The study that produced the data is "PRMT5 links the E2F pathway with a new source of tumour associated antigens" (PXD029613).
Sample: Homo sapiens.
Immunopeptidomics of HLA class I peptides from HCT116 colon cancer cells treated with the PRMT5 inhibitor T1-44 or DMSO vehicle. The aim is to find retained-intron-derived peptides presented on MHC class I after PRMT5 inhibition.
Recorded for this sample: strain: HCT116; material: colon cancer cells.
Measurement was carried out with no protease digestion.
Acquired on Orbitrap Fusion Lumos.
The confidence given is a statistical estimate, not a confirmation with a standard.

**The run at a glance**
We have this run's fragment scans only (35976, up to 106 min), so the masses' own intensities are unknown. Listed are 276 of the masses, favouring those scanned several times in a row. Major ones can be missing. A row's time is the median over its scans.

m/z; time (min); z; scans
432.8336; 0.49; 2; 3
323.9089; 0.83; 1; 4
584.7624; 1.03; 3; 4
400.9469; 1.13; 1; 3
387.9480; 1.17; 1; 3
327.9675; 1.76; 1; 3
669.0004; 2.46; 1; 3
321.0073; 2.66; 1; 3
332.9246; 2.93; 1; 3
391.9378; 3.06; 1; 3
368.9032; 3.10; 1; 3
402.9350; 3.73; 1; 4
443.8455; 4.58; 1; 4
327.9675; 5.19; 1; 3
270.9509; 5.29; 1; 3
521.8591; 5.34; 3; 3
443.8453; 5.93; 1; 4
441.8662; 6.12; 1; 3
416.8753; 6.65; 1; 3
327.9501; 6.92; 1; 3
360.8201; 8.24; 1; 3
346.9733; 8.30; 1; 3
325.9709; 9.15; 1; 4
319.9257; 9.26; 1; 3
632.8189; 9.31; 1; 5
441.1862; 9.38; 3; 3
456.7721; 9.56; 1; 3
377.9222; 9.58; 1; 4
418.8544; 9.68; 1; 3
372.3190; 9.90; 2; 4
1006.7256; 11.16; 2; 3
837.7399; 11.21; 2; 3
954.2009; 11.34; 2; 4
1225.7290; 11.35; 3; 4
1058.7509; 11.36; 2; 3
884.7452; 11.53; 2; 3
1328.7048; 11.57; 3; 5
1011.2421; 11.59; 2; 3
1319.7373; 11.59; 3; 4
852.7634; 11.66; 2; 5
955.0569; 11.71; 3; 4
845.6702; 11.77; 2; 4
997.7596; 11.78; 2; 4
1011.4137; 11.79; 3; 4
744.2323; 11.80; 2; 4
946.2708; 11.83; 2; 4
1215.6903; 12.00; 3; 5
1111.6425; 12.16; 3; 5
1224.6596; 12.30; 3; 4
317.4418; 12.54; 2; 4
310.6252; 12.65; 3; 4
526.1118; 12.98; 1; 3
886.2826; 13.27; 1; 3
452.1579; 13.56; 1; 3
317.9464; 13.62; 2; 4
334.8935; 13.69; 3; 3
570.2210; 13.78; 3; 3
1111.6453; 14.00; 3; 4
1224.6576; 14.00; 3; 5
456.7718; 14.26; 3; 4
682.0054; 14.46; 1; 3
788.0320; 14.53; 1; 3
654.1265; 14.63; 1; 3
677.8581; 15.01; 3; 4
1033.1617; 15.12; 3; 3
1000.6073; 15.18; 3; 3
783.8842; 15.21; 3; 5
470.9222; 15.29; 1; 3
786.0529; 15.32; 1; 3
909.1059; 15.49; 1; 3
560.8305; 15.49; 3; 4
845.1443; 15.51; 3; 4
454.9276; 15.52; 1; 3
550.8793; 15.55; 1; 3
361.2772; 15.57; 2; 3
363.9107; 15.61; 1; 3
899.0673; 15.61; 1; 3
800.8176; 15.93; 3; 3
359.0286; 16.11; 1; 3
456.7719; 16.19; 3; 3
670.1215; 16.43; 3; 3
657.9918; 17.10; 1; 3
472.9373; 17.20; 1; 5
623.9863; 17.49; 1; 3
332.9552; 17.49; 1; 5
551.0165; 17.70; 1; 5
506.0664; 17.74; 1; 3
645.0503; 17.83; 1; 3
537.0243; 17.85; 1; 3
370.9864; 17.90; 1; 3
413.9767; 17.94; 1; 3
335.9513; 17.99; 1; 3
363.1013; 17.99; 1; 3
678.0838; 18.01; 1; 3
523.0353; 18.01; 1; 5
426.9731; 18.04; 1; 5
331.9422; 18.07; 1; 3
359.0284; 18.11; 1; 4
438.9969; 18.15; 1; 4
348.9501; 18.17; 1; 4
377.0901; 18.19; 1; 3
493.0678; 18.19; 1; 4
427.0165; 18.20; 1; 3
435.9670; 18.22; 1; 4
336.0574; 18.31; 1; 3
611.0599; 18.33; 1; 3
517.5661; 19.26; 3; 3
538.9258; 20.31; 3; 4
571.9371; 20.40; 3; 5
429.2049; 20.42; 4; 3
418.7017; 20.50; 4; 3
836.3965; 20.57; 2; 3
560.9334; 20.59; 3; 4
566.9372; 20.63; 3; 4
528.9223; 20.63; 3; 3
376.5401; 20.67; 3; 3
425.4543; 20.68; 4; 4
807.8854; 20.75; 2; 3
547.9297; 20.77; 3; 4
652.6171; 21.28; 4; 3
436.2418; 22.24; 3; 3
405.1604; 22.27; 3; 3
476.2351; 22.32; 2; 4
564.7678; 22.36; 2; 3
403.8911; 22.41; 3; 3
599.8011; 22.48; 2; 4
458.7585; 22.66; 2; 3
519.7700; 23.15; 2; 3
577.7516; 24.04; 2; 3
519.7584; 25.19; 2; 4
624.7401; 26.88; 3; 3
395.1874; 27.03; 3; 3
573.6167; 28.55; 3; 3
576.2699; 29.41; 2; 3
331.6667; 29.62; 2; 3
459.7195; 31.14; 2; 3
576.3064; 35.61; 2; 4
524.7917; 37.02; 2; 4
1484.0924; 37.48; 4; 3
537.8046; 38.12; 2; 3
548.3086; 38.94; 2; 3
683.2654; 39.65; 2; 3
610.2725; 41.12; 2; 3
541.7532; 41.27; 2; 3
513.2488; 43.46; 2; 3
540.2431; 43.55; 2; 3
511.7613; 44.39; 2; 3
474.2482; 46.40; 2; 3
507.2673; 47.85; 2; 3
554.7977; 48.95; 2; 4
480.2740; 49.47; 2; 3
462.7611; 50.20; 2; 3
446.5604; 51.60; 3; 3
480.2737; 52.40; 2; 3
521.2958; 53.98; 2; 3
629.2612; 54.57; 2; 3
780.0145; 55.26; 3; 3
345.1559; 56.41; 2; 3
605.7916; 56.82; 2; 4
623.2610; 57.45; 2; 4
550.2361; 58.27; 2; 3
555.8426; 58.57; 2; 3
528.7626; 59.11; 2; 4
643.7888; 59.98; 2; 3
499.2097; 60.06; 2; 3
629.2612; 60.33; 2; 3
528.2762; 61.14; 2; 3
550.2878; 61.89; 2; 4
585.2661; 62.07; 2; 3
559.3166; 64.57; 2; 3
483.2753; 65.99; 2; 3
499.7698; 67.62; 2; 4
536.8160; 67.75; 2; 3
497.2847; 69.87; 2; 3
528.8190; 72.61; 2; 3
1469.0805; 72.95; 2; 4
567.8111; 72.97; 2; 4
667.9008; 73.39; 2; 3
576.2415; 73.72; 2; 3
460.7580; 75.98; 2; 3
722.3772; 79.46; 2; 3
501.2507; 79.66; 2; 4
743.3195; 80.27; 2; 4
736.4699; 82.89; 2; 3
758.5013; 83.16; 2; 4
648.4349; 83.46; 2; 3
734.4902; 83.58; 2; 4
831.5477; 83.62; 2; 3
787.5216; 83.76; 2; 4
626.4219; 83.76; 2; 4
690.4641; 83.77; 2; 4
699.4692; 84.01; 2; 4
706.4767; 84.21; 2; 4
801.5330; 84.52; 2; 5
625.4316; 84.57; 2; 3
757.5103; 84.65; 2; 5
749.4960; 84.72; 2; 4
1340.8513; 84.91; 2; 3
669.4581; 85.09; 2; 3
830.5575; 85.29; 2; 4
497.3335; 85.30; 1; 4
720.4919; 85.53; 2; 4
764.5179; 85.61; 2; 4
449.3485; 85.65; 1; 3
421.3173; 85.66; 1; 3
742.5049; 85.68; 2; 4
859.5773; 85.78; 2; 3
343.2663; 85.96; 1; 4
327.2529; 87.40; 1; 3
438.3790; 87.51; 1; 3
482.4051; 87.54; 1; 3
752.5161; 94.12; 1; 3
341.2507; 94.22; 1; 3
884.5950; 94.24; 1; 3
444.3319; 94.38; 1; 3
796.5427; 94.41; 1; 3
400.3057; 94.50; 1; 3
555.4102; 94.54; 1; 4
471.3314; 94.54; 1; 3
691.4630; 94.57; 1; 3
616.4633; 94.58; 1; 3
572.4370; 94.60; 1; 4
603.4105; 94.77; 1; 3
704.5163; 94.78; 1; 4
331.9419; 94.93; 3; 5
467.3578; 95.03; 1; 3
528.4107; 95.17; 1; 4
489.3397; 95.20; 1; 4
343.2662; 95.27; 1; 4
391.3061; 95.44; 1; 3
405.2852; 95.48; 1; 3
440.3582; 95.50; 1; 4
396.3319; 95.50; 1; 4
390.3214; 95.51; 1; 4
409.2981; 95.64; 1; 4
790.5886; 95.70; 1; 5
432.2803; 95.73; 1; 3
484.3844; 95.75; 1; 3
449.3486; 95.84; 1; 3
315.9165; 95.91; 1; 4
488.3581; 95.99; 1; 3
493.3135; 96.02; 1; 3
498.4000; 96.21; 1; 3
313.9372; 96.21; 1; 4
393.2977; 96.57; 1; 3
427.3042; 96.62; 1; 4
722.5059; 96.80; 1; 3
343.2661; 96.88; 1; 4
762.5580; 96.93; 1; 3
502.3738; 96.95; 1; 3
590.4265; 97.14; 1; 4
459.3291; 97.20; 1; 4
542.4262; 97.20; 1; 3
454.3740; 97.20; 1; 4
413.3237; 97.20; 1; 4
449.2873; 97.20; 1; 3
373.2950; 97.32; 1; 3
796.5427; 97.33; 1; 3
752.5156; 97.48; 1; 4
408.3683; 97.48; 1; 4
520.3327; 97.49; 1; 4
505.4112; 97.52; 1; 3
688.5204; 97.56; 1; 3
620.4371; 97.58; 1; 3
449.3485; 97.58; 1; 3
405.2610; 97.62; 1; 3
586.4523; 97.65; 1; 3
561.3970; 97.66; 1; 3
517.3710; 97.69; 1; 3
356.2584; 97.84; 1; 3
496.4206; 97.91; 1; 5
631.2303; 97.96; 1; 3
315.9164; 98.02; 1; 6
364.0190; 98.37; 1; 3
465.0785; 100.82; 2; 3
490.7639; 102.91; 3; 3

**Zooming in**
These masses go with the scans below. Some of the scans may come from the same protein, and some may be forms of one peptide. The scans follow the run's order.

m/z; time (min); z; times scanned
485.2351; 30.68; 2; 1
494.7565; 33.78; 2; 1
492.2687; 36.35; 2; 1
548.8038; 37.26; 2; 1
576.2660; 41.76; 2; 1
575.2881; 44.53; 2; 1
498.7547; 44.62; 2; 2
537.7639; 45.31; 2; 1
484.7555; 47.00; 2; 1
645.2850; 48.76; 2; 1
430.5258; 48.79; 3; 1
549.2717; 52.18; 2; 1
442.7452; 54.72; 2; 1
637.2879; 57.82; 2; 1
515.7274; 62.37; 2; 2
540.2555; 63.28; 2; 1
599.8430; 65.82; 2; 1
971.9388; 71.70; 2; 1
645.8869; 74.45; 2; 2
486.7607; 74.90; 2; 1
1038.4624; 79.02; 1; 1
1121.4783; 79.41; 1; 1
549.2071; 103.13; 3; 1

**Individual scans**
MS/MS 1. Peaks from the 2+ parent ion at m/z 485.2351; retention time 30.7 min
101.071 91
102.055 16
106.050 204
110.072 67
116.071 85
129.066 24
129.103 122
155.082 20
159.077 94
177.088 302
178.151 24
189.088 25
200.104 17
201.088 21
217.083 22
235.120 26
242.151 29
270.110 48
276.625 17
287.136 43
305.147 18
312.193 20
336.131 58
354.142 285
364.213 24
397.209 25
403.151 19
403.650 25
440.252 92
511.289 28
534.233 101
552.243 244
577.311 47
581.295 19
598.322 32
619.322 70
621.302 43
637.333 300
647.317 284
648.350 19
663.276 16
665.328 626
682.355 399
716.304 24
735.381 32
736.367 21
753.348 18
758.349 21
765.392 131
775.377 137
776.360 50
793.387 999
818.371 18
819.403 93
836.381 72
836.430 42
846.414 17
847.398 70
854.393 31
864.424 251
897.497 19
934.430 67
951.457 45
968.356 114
Assignments:
mz,ion
106.050,y1
177.088,y2
305.147,y3
217.083,b2
354.142,b3
552.243,b5
276.625,b5^2+
665.328,b6
793.387,b7
864.424,b8
159.077,y2-H2O
287.136,y3-H2O
598.322,y6-H2O
735.381,y7-H2O
736.367,y7-NH3
336.131,b3-H2O
534.233,b5-H2O
647.317,b6-H2O
775.377,b7-H2O
776.360,b7-NH3
846.414,b8-H2O
847.398,b8-NH3
189.088,a2
637.333,a6
765.392,a7
836.430,a8
200.104,internal-QA
235.120,internal-HP
242.151,internal-LQ
312.193,internal-PTL
440.252,internal-PTLQ
511.289,internal-PTLQA
101.071,immonium Q
102.055,immonium E
110.072,immonium H
Putative peptide: SEHPTLQAS (very strong, 99%)
Source protein: HEAT repeat-containing protein 6 (HEATR6, Q6AI08)

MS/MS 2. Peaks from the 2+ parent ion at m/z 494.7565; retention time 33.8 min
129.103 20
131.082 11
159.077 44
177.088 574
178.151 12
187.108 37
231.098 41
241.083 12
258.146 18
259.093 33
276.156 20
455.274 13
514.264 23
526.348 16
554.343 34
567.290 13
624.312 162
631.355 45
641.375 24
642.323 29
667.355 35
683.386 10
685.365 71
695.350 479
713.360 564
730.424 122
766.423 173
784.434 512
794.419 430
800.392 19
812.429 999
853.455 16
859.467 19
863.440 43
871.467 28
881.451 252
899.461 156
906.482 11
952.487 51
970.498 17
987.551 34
Assignments:
mz,ion
177.088,y2
276.156,y3
631.355,y7
730.424,y8
859.467,y9
259.093,b2
514.264,b4
642.323,b6
713.360,b7
812.429,b8
899.461,b9
159.077,y2-H2O
258.146,y3-H2O
241.083,b2-H2O
567.290,b5-H2O
624.312,b6-H2O
695.350,b7-H2O
794.419,b8-H2O
881.451,b9-H2O
231.098,a2
685.365,a7
784.434,a8
871.467,a9
187.108,internal-VS
Putative peptide: EEVRAGAVSA (very strong, 99%)
Source protein: Coatomer subunit gamma-1 (COPG1, Q9Y678)

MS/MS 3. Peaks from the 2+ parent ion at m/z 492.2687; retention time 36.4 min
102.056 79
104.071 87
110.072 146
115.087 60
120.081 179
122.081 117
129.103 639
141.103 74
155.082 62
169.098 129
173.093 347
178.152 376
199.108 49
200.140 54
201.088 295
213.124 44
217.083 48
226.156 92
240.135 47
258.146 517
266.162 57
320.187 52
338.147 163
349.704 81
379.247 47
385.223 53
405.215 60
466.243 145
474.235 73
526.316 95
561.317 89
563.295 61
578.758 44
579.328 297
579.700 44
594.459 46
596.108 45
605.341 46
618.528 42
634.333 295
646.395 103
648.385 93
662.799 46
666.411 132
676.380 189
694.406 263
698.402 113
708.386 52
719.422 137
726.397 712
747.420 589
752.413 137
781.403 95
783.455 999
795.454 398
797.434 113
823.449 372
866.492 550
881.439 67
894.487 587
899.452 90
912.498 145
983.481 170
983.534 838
Assignments:
mz,ion
258.146,y3
405.215,y4
646.395,y6
783.455,y7
912.498,y8
201.088,b2
338.147,b3
466.243,b4
579.328,b5
726.397,b6
823.449,b7
894.487,b8
240.135,y3-H2O
561.317,b5-H2O
708.386,b6-H2O
173.093,a2
698.402,a6
795.454,a7
866.492,a8
983.534,prec
141.103,internal-PA-CO
169.098,internal-PA
266.162,internal-HK
379.247,internal-HKI
526.316,internal-HKIF
102.056,immonium E
110.072,immonium H
120.081,immonium F
Putative peptide: AEHKIFPAA (very strong, 99%)
Source protein: Trifunctional purine biosynthetic protein adenosine-3 (GART, P22102)

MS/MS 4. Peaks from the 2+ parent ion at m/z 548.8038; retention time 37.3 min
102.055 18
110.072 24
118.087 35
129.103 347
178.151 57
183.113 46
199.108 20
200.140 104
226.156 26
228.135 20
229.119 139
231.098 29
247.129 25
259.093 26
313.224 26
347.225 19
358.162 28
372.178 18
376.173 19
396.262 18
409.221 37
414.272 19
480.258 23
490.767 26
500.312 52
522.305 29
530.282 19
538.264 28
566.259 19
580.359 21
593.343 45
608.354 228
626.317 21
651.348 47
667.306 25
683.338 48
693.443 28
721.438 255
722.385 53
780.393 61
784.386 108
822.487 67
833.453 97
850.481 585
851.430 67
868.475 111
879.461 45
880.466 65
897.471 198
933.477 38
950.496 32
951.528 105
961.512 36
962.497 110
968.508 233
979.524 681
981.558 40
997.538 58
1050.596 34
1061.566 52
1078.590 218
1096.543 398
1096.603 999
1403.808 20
Assignments:
mz,ion
118.087,y1
247.129,y2
376.173,y3
626.317,y5
683.338,y6
784.386,y7
897.471,y8
968.508,y9
200.140,b2
313.224,b3
414.272,b4
608.354,b6
721.438,b7
850.481,b8
979.524,b9
229.119,y2-H2O
358.162,y3-H2O
879.461,y8-H2O
950.496,y9-H2O
183.113,b2-NH3
396.262,b4-H2O
833.453,b8-NH3
961.512,b9-H2O
962.497,b9-NH3
580.359,a6
693.443,a7
822.487,a8
951.528,a9
1096.603,prec
231.098,internal-EE-CO
259.093,internal-EE
372.178,internal-LEE
409.221,internal-LTGH
102.055,immonium E
110.072,immonium H
Putative peptide: KALTGHLEEV (very strong, 99%)
Source protein: Annexin A1 (ANXA1, P04083)

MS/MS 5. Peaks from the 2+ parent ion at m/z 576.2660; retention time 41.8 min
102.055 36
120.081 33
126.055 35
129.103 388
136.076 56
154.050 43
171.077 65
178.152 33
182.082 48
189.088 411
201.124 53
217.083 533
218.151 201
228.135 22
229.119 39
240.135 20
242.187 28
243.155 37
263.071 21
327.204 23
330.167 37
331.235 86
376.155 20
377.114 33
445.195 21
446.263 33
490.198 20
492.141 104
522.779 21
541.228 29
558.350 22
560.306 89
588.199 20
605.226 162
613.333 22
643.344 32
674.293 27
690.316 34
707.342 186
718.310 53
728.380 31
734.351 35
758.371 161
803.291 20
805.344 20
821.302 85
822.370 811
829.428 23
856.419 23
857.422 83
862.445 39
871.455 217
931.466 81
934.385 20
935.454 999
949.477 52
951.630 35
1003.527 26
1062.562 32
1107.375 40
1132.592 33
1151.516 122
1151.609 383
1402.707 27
Assignments:
mz,ion
218.151,y2
331.235,y3
446.263,y4
560.306,y5
707.342,y6
822.370,y7
935.454,y8
217.083,b2
330.167,b3
445.195,b4
821.302,b7
934.385,b8
201.124,y2-NH3
643.344,y6-CH4SO
690.316,y6-NH3
758.371,y7-CH4SO
805.344,y7-NH3
871.455,y8-CH4SO
803.291,b7-H2O
189.088,a2
229.119,internal-ID
242.187,internal-IK
263.071,internal-DM[Oxidation]
376.155,internal-IDM[Oxidation]
377.114,internal-DM[Oxidation]N
490.198,internal-IDM[Oxidation]N
492.141,internal-DM[Oxidation]ND
102.055,immonium E
Putative peptide: SEIDM[Oxidation]NDIKA (very strong, 99%)
Source protein: Annexin A1 (ANXA1, P04083)

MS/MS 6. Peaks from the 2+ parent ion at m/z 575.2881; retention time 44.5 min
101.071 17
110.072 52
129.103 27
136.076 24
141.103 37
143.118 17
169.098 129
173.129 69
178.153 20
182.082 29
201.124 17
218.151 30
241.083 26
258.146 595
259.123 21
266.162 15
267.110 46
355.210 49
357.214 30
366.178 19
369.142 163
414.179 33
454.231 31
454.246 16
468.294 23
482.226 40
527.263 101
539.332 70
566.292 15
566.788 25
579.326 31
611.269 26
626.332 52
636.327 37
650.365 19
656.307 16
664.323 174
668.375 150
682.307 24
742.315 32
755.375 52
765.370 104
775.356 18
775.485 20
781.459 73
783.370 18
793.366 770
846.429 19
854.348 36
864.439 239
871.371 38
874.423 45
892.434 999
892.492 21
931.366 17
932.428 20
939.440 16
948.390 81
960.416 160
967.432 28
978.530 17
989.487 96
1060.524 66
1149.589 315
Assignments:
mz,ion
258.146,y3
357.214,y4
267.110,b2
414.179,b3
527.263,b4
664.323,b5
793.366,b6
892.434,b7
989.487,b8
1060.524,b9
775.356,b6-H2O
874.423,b7-H2O
636.327,a5
765.370,a6
864.439,a7
141.103,internal-PA-CO
169.098,internal-PA
366.178,internal-HEV
110.072,immonium H
Putative peptide: HEFLHEVPAA (very strong, 99%)
Source protein: Vacuolar protein sorting-associated protein 16 homolog (VPS16, Q9H269)

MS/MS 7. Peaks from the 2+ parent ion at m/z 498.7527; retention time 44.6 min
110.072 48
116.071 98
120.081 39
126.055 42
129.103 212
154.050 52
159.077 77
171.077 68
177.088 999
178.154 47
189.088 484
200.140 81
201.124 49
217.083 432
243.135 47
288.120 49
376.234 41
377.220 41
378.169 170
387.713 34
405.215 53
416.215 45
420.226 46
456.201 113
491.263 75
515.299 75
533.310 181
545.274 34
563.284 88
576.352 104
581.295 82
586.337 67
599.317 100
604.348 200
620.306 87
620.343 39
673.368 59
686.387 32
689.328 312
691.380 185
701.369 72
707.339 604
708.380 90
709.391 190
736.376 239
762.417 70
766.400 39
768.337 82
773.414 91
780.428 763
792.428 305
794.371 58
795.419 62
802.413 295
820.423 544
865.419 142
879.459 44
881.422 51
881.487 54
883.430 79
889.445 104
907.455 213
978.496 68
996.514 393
Assignments:
mz,ion
177.088,y2
581.295,y6
709.391,y7
780.428,y8
217.083,b2
288.120,b3
416.215,b4
563.284,b5
820.423,b8
159.077,y2-H2O
691.380,y7-H2O
762.417,y8-H2O
545.274,b5-H2O
802.413,b8-H2O
189.088,a2
792.428,a8
200.140,internal-AK
405.215,internal-FLGS
120.081,immonium F
Putative peptide: SEAKFLGSGT (very strong, 99%)
Source protein: Exostosin-like 3 (EXTL3, O43909)

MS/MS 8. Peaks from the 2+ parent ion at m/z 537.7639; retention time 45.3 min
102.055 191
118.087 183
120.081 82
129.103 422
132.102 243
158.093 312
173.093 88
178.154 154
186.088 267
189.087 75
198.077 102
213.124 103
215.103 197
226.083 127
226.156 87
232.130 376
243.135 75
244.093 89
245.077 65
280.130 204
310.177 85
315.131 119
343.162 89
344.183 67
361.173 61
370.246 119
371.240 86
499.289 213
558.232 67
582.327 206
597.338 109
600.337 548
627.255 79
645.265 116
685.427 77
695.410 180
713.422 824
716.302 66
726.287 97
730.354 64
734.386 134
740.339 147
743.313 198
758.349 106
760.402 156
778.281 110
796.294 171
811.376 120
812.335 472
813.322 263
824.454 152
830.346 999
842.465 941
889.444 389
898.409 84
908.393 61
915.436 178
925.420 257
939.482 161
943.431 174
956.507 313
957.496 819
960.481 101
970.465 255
Assignments:
mz,ion
132.102,y1
597.338,y5
760.402,y6
889.444,y7
960.481,y8
186.088,b2
315.131,b3
743.313,b6
830.346,b7
943.431,b8
726.287,b6-NH3
812.335,b7-H2O
813.322,b7-NH3
925.420,b8-H2O
158.093,a2
915.436,a8
558.232,internal-EYHQ
102.055,immonium E
Putative peptide: NAEYHQSIL (very strong, 99%)
Source protein: Programmed cell death 6-interacting protein (PDCD6IP, Q8WUM4)

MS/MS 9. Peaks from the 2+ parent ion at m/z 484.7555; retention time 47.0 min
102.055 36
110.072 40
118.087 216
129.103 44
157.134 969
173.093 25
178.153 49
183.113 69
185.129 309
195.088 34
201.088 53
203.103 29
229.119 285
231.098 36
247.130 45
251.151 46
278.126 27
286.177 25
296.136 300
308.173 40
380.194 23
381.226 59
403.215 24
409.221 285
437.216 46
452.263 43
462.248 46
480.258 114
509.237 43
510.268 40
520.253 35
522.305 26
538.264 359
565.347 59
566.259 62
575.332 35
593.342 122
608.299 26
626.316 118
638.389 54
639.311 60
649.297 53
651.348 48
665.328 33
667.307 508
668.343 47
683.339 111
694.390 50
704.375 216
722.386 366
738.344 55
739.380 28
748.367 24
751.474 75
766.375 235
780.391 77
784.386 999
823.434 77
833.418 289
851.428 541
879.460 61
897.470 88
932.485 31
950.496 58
Compared with scan 4, this peptide measures about 128.10 Da lighter. Recurring here: scan 4's y1, y2, y5, y6, y7 and y8. Moved by the same mass: scan 4's b3 to 185.129 (b2 here), b4 to 286.177 (b3 here), b6 to 480.258 (b5 here), b7 to 593.342 (b6 here), b8 to 722.386 (b7 here).
Assignments:
mz,ion
118.087,y1
247.130,y2
626.316,y5
683.339,y6
784.386,y7
897.470,y8
185.129,b2
286.177,b3
480.258,b5
593.342,b6
722.386,b7
851.428,b8
229.119,y2-H2O
665.328,y6-H2O
766.375,y7-H2O
879.460,y8-H2O
462.248,b5-H2O
575.332,b6-H2O
704.375,b7-H2O
833.418,b8-H2O
157.134,a2
452.263,a5
565.347,a6
694.390,a7
823.434,a8
195.088,internal-GH
251.151,internal-HL
278.126,internal-TGH-H2O
296.136,internal-TGH
308.173,internal-GHL
380.194,internal-HLE
409.221,internal-LTGH
437.216,internal-GHLE
509.237,internal-HLEE
102.055,immonium E
110.072,immonium H
Putative peptide: ALTGHLEEV (very strong, 99%)
Source protein: Annexin A1 (ANXA1, P04083)

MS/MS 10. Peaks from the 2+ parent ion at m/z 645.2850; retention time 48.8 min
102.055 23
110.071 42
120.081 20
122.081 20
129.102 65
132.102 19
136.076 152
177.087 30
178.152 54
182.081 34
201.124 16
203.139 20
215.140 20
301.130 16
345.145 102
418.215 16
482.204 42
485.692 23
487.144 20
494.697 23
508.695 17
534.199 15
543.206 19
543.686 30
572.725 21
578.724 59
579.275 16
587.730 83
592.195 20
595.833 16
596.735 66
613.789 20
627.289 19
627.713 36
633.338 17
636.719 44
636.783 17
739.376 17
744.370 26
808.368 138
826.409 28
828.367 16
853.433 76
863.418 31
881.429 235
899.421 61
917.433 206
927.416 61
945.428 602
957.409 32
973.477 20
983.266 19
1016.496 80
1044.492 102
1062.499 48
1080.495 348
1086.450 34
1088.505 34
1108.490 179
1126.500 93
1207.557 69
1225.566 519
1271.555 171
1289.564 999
Assignments:
mz,ion
182.081,y1
345.145,y2
482.204,y3
808.368,b6
945.428,b7
1108.490,b8
744.370,b6-CH4SO
881.429,b7-CH4SO
927.416,b7-H2O
1044.492,b8-CH4SO
102.055,a1
215.140,a2
917.433,a7
1080.495,a8
1289.564,prec
110.071,immonium H
120.081,immonium F
136.076,immonium Y
Putative peptide: ELDRFM[Oxidation]HYY (strong, 90%)
Source protein: Ankyrin repeat and IBR domain-containing protein 1 (ANKIB1, Q9P2G1)

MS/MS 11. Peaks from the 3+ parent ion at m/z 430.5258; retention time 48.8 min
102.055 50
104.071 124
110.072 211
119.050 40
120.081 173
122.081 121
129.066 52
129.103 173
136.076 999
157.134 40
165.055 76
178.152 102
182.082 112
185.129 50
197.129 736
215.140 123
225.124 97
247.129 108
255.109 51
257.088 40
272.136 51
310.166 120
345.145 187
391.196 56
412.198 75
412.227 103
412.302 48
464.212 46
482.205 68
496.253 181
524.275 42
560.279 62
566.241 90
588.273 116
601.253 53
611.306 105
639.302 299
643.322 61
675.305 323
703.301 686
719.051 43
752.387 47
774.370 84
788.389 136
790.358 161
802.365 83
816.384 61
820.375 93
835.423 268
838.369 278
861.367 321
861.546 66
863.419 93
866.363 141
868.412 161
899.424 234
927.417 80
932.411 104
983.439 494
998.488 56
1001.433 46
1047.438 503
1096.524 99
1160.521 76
Same neutral mass as scan 10, at another charge and at about the same time. Shared peaks include scan 10's y1, y2 and y3.
Assignments:
mz,ion
182.082,y1
345.145,y2
482.205,y3
932.411,y6
1047.438,y7
1160.521,y8
868.412,y6-CH4SO
983.439,y7-CH4SO
1096.524,y8-CH4SO
225.124,b2-H2O
496.253,b4-H2O
643.322,b5-H2O
790.358,b6-H2O
927.417,b7-H2O
464.212,b7-H2O^2+
102.055,a1
215.140,a2
566.241,internal-DRFM[Oxidation]
588.273,internal-RFM[Oxidation]H
110.072,immonium H
120.081,immonium F
136.076,immonium Y
Putative peptide: ELDRFM[Oxidation]HYY (very strong, 99%)
Source protein: Ankyrin repeat and IBR domain-containing protein 1 (ANKIB1, Q9P2G1)

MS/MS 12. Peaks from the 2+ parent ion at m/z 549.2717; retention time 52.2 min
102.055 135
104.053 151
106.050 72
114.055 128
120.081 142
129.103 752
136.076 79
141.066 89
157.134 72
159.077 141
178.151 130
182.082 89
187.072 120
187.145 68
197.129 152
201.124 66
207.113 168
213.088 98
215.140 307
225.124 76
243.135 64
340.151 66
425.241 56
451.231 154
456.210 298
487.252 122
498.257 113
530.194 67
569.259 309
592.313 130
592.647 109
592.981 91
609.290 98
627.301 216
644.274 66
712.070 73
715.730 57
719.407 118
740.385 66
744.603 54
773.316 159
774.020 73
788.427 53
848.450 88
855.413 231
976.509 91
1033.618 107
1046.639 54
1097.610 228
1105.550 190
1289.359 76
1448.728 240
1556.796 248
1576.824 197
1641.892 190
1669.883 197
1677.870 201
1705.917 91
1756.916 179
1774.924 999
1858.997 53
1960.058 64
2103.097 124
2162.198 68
Assignments:
mz,ion
182.082,y1
498.257,y4
627.301,y5
740.385,y6
855.413,y7
243.135,b2
609.290,y5-H2O
225.124,b2-H2O
340.151,b3-H2O
102.055,a1
215.140,a2
136.076,immonium Y
Putative peptide: ELDIETSKY (very strong, 99%)
Source protein: Probable JmjC domain-containing histone demethylation protein 2C (JMJD1C, Q15652)

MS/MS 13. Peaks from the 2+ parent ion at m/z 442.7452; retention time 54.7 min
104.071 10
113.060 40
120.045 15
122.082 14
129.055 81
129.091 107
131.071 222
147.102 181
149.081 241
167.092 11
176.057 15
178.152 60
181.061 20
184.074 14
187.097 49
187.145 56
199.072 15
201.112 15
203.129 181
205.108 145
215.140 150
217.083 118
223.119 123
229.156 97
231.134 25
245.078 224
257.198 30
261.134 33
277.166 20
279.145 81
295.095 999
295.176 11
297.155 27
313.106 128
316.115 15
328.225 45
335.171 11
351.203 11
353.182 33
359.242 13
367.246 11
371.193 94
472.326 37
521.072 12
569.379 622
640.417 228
Assignments:
mz,ion
359.242,y3
472.326,y4
569.379,y5
640.417,y6
245.078,b2
316.115,b3
217.083,a2
367.246,internal-PLR
Putative peptide: DEAPLRAL (strong, 95%)
Source protein: Insulin-like growth factor-binding protein 6 (IGFBP6, P24592)

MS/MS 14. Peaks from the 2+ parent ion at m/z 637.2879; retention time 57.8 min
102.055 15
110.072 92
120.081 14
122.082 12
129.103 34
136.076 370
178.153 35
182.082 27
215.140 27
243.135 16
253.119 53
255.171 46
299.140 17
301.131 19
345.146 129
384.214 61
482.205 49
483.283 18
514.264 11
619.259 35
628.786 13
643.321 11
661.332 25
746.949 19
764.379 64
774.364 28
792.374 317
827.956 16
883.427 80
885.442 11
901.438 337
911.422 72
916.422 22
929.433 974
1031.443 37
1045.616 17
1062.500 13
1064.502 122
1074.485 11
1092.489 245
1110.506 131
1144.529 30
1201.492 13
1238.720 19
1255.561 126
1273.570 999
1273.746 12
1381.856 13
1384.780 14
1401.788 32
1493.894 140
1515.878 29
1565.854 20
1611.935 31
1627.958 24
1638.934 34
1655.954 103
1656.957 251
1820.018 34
Relative to scan 10, this peptide measures about 15.99 Da lighter. Recurring here: scan 10's y1, y2 and y3. Shifted by that mass: that scan's b6 to 792.374, b7 to 929.433, b8 to 1092.489.
Assignments:
mz,ion
182.082,y1
345.146,y2
482.205,y3
916.422,y6
1031.443,y7
1144.529,y8
243.135,b2
514.264,b4
661.332,b5
792.374,b6
929.433,b7
1092.489,b8
643.321,b5-H2O
774.364,b6-H2O
911.422,b7-H2O
1074.485,b8-H2O
102.055,a1
215.140,a2
764.379,a6
901.438,a7
1064.502,a8
1273.570,prec
301.131,internal-HY
110.072,immonium H
120.081,immonium F
136.076,immonium Y
Putative peptide: ELDRFMHYY (very strong, 99%)
Source protein: Ankyrin repeat and IBR domain-containing protein 1 (ANKIB1, Q9P2G1)

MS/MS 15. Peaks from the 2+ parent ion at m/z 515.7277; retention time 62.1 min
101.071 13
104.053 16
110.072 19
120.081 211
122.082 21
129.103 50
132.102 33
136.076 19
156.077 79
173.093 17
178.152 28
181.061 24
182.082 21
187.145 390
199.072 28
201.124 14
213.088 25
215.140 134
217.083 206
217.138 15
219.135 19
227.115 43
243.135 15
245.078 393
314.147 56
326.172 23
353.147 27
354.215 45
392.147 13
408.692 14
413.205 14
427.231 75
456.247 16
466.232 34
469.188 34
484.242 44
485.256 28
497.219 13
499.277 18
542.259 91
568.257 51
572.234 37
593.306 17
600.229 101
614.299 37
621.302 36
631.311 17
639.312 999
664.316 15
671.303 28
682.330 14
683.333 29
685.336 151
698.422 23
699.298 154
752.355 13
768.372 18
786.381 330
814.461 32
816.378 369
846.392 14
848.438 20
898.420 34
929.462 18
Assignments:
mz,ion
156.077,y1
227.115,y2
314.147,y3
427.231,y4
542.259,y5
639.312,y6
786.381,y7
245.078,b2
392.147,b3
621.302,y6-H2O
768.372,y7-H2O
699.298,b6-H2O
217.083,a2
201.124,internal-LS
213.088,internal-PD
326.172,internal-PDL
413.205,internal-PDLS
484.242,internal-PDLSA
110.072,immonium H
120.081,immonium F
Putative peptide: DEFPDLSAH (very strong, 99%)
Source protein: Creatine kinase B-type (CKB, P12277)

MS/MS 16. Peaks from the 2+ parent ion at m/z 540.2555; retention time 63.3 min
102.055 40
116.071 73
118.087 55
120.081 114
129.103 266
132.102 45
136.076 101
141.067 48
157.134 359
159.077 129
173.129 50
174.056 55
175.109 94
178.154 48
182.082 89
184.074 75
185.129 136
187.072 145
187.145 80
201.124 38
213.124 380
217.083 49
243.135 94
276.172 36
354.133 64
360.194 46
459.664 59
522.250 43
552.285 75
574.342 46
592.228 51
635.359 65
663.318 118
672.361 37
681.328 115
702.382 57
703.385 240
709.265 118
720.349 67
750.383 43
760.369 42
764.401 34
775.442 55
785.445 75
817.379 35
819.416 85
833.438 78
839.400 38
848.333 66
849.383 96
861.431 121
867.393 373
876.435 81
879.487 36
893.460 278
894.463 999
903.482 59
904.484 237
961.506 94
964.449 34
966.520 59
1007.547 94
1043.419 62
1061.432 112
Assignments:
mz,ion
116.071,y1
213.124,y2
360.194,y3
635.359,y5
764.401,y6
187.072,b2
592.228,b5
867.393,b7
964.449,b8
849.383,b7-H2O
159.077,a2
839.400,a7
552.285,internal-EFKF
102.055,immonium E
120.081,immonium F
Putative peptide: GEEEFKFPP (very strong, 99%)
Source protein: ATP-dependent RNA helicase DDX1 (DDX1, Q92499)

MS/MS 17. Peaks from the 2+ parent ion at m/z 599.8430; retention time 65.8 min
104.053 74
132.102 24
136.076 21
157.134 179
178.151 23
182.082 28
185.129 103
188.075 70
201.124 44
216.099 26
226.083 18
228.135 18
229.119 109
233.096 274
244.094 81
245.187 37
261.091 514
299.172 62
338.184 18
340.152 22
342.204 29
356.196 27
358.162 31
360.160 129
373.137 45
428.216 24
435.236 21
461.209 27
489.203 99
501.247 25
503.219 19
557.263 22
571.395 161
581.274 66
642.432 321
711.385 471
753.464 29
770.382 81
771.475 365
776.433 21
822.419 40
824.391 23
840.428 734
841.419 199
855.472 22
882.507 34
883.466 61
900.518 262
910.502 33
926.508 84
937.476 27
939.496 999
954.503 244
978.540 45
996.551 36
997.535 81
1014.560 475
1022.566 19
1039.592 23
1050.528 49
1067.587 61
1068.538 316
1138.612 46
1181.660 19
Assignments:
mz,ion
132.102,y1
245.187,y2
571.395,y5
642.432,y6
771.475,y7
900.518,y8
1014.560,y9
185.129,b2
299.172,b3
428.216,b4
557.263,b5
841.419,b8
954.503,b9
1067.587,b10
753.464,y7-H2O
882.507,y8-H2O
996.551,y9-H2O
997.535,y9-NH3
824.391,b8-NH3
937.476,b9-NH3
157.134,a2
926.508,a9
1039.592,a10
373.137,internal-NEE
Putative peptide: ALNEEAGRLLL (very strong, 99%)
Source protein: Ubiquitin-conjugating enzyme E2 S (UBE2S, Q16763)
Likely co-fragmented peptide: MEVELPYRY (2+, m/z 600.29): y1 182.082, b2 261.091, y2 338.184, b3 360.160, b4 489.203, y3 501.247, y5 711.385, y6 840.428, y7 939.496, y8 1068.538

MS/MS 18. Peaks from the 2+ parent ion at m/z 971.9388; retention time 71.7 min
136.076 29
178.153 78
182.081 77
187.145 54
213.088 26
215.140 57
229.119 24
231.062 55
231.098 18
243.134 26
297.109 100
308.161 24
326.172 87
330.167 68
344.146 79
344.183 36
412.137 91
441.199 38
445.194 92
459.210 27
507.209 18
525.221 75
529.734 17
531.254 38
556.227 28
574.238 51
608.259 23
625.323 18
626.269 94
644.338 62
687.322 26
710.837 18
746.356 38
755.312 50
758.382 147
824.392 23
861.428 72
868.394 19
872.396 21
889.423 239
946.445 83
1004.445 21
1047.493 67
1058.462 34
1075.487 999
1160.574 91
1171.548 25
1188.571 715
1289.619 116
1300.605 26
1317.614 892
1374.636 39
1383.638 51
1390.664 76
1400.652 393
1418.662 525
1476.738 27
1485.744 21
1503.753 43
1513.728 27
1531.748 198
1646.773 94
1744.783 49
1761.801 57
Assignments:
mz,ion
182.081,y1
297.109,y2
412.137,y3
525.221,y4
626.269,y5
755.312,y6
868.394,y7
531.254,b5
644.338,b6
758.382,b7
889.423,b8
946.445,b9
1075.487,b10
1188.571,b11
1317.614,b12
1418.662,b13
1531.748,b14
1646.773,b15
1761.801,b16
507.209,y4-H2O
608.259,y5-H2O
872.396,b8-NH3
1058.462,b10-NH3
529.734,b10-NH3^2+
1171.548,b11-NH3
1400.652,b13-H2O
1513.728,b14-H2O
1744.783,b16-NH3
861.428,a8
1047.493,a10
1160.574,a11
1289.619,a12
1390.664,a13
1503.753,a14
187.145,internal-TL-CO
213.088,internal-ET-H2O
215.140,internal-TL
229.119,internal-LD
231.062,internal-DD
231.098,internal-ET
243.134,internal-EI
326.172,internal-IET-H2O
330.167,internal-TLD
344.146,internal-LDD
344.183,internal-IET
445.194,internal-TLDD
459.210,internal-ETLD
136.076,immonium Y
Putative peptide: ASSERLNMGEIETLDDY (very strong, 99%)
Source protein: GRB10-interacting GYF protein 2 (GIGYF2, Q6Y7W6)

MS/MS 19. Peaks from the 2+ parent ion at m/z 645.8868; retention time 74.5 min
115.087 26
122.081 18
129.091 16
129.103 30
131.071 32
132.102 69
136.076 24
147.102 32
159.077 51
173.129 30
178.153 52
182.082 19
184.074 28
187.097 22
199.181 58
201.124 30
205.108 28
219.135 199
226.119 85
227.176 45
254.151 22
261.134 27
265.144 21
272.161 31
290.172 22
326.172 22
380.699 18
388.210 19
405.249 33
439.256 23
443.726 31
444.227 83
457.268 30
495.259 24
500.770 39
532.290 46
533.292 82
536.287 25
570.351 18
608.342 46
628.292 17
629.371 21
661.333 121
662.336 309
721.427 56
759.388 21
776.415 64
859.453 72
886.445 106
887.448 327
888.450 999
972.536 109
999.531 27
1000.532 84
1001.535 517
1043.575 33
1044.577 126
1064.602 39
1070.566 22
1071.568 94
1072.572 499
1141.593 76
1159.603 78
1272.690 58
Assignments:
mz,ion
182.082,y1
495.259,y4
608.342,y5
721.427,y6
1064.602,y9
227.176,b2
457.268,b4
570.351,b5
439.256,b4-H2O
199.181,a2
136.076,immonium Y
Putative peptide: LLETIILGKQY (strong, 90%)
Source protein: Nucleotide sugar transporter SLC35D2 (SLC35D2, Q76EJ3)

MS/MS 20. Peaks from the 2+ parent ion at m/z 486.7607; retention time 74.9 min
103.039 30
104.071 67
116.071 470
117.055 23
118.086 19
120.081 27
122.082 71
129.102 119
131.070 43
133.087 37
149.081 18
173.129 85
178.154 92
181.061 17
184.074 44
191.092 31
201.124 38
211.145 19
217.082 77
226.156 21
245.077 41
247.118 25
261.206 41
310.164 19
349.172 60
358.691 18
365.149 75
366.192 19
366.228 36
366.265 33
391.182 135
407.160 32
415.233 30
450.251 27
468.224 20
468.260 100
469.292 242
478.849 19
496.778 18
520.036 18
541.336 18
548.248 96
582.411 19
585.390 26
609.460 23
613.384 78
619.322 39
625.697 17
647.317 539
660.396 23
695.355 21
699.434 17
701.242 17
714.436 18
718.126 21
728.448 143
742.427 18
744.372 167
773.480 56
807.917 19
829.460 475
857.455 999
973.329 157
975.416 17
Assignments: no assignments
Putative peptide: unidentified

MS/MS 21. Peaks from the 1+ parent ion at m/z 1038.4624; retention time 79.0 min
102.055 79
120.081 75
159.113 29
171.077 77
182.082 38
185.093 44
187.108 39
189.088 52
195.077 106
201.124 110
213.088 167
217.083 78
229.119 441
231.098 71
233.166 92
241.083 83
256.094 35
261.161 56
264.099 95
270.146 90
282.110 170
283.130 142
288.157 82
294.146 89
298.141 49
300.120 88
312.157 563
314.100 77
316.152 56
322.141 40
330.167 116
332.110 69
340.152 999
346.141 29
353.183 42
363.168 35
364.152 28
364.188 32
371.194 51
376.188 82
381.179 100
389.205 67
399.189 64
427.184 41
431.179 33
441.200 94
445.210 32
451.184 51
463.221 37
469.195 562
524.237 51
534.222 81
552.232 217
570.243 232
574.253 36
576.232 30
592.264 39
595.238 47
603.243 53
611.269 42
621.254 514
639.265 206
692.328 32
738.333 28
Assignments:
mz,ion
182.082,y1
283.130,y2
241.083,b2
340.152,b3
469.195,b4
570.243,b5
364.188,y3-H2O
451.184,b4-H2O
552.232,b5-H2O
639.265,b6-H2O
738.333,b7-H2O
213.088,a2
312.157,a3
441.200,a4
159.113,internal-SV-CO
171.077,internal-TS-H2O
187.108,internal-SV
189.088,internal-TS
201.124,internal-VT
229.119,internal-EV
231.098,internal-ET
270.146,internal-TSV-H2O
288.157,internal-TSV
330.167,internal-VET
389.205,internal-TSVT
102.055,immonium E
Putative peptide: [Gln->pyro-Glu]-QEVETSVTY (very strong, 99%)
Source protein: Cytochrome b5 type B (CYB5B, O43169)

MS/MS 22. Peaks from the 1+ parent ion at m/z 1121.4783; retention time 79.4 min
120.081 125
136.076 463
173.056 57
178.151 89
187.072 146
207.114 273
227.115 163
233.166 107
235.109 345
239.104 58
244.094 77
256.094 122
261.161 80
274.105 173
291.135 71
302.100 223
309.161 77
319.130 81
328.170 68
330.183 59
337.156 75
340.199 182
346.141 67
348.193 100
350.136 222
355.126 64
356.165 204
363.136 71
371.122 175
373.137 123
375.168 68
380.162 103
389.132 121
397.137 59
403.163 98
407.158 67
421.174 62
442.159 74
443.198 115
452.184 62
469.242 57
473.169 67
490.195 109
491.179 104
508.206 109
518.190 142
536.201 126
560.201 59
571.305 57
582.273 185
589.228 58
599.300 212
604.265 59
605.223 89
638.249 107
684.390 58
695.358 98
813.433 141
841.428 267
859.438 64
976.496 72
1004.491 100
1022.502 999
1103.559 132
Assignments:
mz,ion
239.104,y2
235.109,b2
350.136,b3
407.158,b4
536.201,b5
518.190,b5-H2O
605.223,b6-H2O
207.114,a2
508.206,a5
244.094,internal-ADG
256.094,internal-GES-H2O
274.105,internal-GES
302.100,internal-DGE
330.183,internal-SFL-H2O
348.193,internal-SFL
373.137,internal-ADGE
389.132,internal-DGES
421.174,internal-GESF
120.081,immonium F
136.076,immonium Y
Putative peptide: YADGESFLGY (strong, 90%)
Source protein: Proteasome subunit beta type-4 (PSMB4, P28070)

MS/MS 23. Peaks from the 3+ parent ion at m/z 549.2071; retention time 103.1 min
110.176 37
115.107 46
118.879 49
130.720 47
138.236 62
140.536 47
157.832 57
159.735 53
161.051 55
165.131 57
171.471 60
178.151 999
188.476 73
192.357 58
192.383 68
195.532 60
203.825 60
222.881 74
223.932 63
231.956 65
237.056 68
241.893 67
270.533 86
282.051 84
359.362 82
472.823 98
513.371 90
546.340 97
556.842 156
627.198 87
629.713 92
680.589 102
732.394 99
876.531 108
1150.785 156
Assignments: no assignments
Putative peptide: no peptide assigned

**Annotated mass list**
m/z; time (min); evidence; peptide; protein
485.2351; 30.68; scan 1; SEHPTLQAS; HEATR6
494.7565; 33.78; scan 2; EEVRAGAVSA; COPG1
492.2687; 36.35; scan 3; AEHKIFPAA; GART
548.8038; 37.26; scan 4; KALTGHLEEV; ANXA1
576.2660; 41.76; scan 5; SEIDM[Oxidation]NDIKA; ANXA1
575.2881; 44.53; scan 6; HEFLHEVPAA; VPS16
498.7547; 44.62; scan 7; SEAKFLGSGT; EXTL3
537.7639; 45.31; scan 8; NAEYHQSIL; PDCD6IP
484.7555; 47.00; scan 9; ALTGHLEEV; ANXA1
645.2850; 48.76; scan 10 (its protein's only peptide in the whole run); ELDRFM[Oxidation]HYY; ANKIB1 (rests on one peptide)
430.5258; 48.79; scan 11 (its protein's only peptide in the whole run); ELDRFM[Oxidation]HYY; ANKIB1 (rests on one peptide)
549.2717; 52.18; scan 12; ELDIETSKY; JMJD1C
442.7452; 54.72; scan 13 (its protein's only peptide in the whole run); DEAPLRAL; IGFBP6 (rests on one peptide)
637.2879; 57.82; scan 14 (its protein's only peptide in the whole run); ELDRFMHYY; ANKIB1 (rests on one peptide)
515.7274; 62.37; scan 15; DEFPDLSAH; CKB
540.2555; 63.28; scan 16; GEEEFKFPP; DDX1
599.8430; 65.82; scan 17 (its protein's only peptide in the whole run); ALNEEAGRLLL; UBE2S (rests on one peptide)
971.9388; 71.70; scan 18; ASSERLNMGEIETLDDY; GIGYF2
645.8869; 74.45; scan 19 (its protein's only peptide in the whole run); LLETIILGKQY; SLC35D2 (rests on one peptide)
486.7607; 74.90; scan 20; unknown; -
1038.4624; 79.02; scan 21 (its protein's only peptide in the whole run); [Gln->pyro-Glu]-QEVETSVTY; CYB5B (rests on one peptide)
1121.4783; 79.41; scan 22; YADGESFLGY; PSMB4
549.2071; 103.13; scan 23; unknown; -

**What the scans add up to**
- Scans 4, 5 and 9: 3 peptides of Annexin A1 (ANXA1, P04083). These scans cover residues 98-107 and 304-313 of its 346 residues.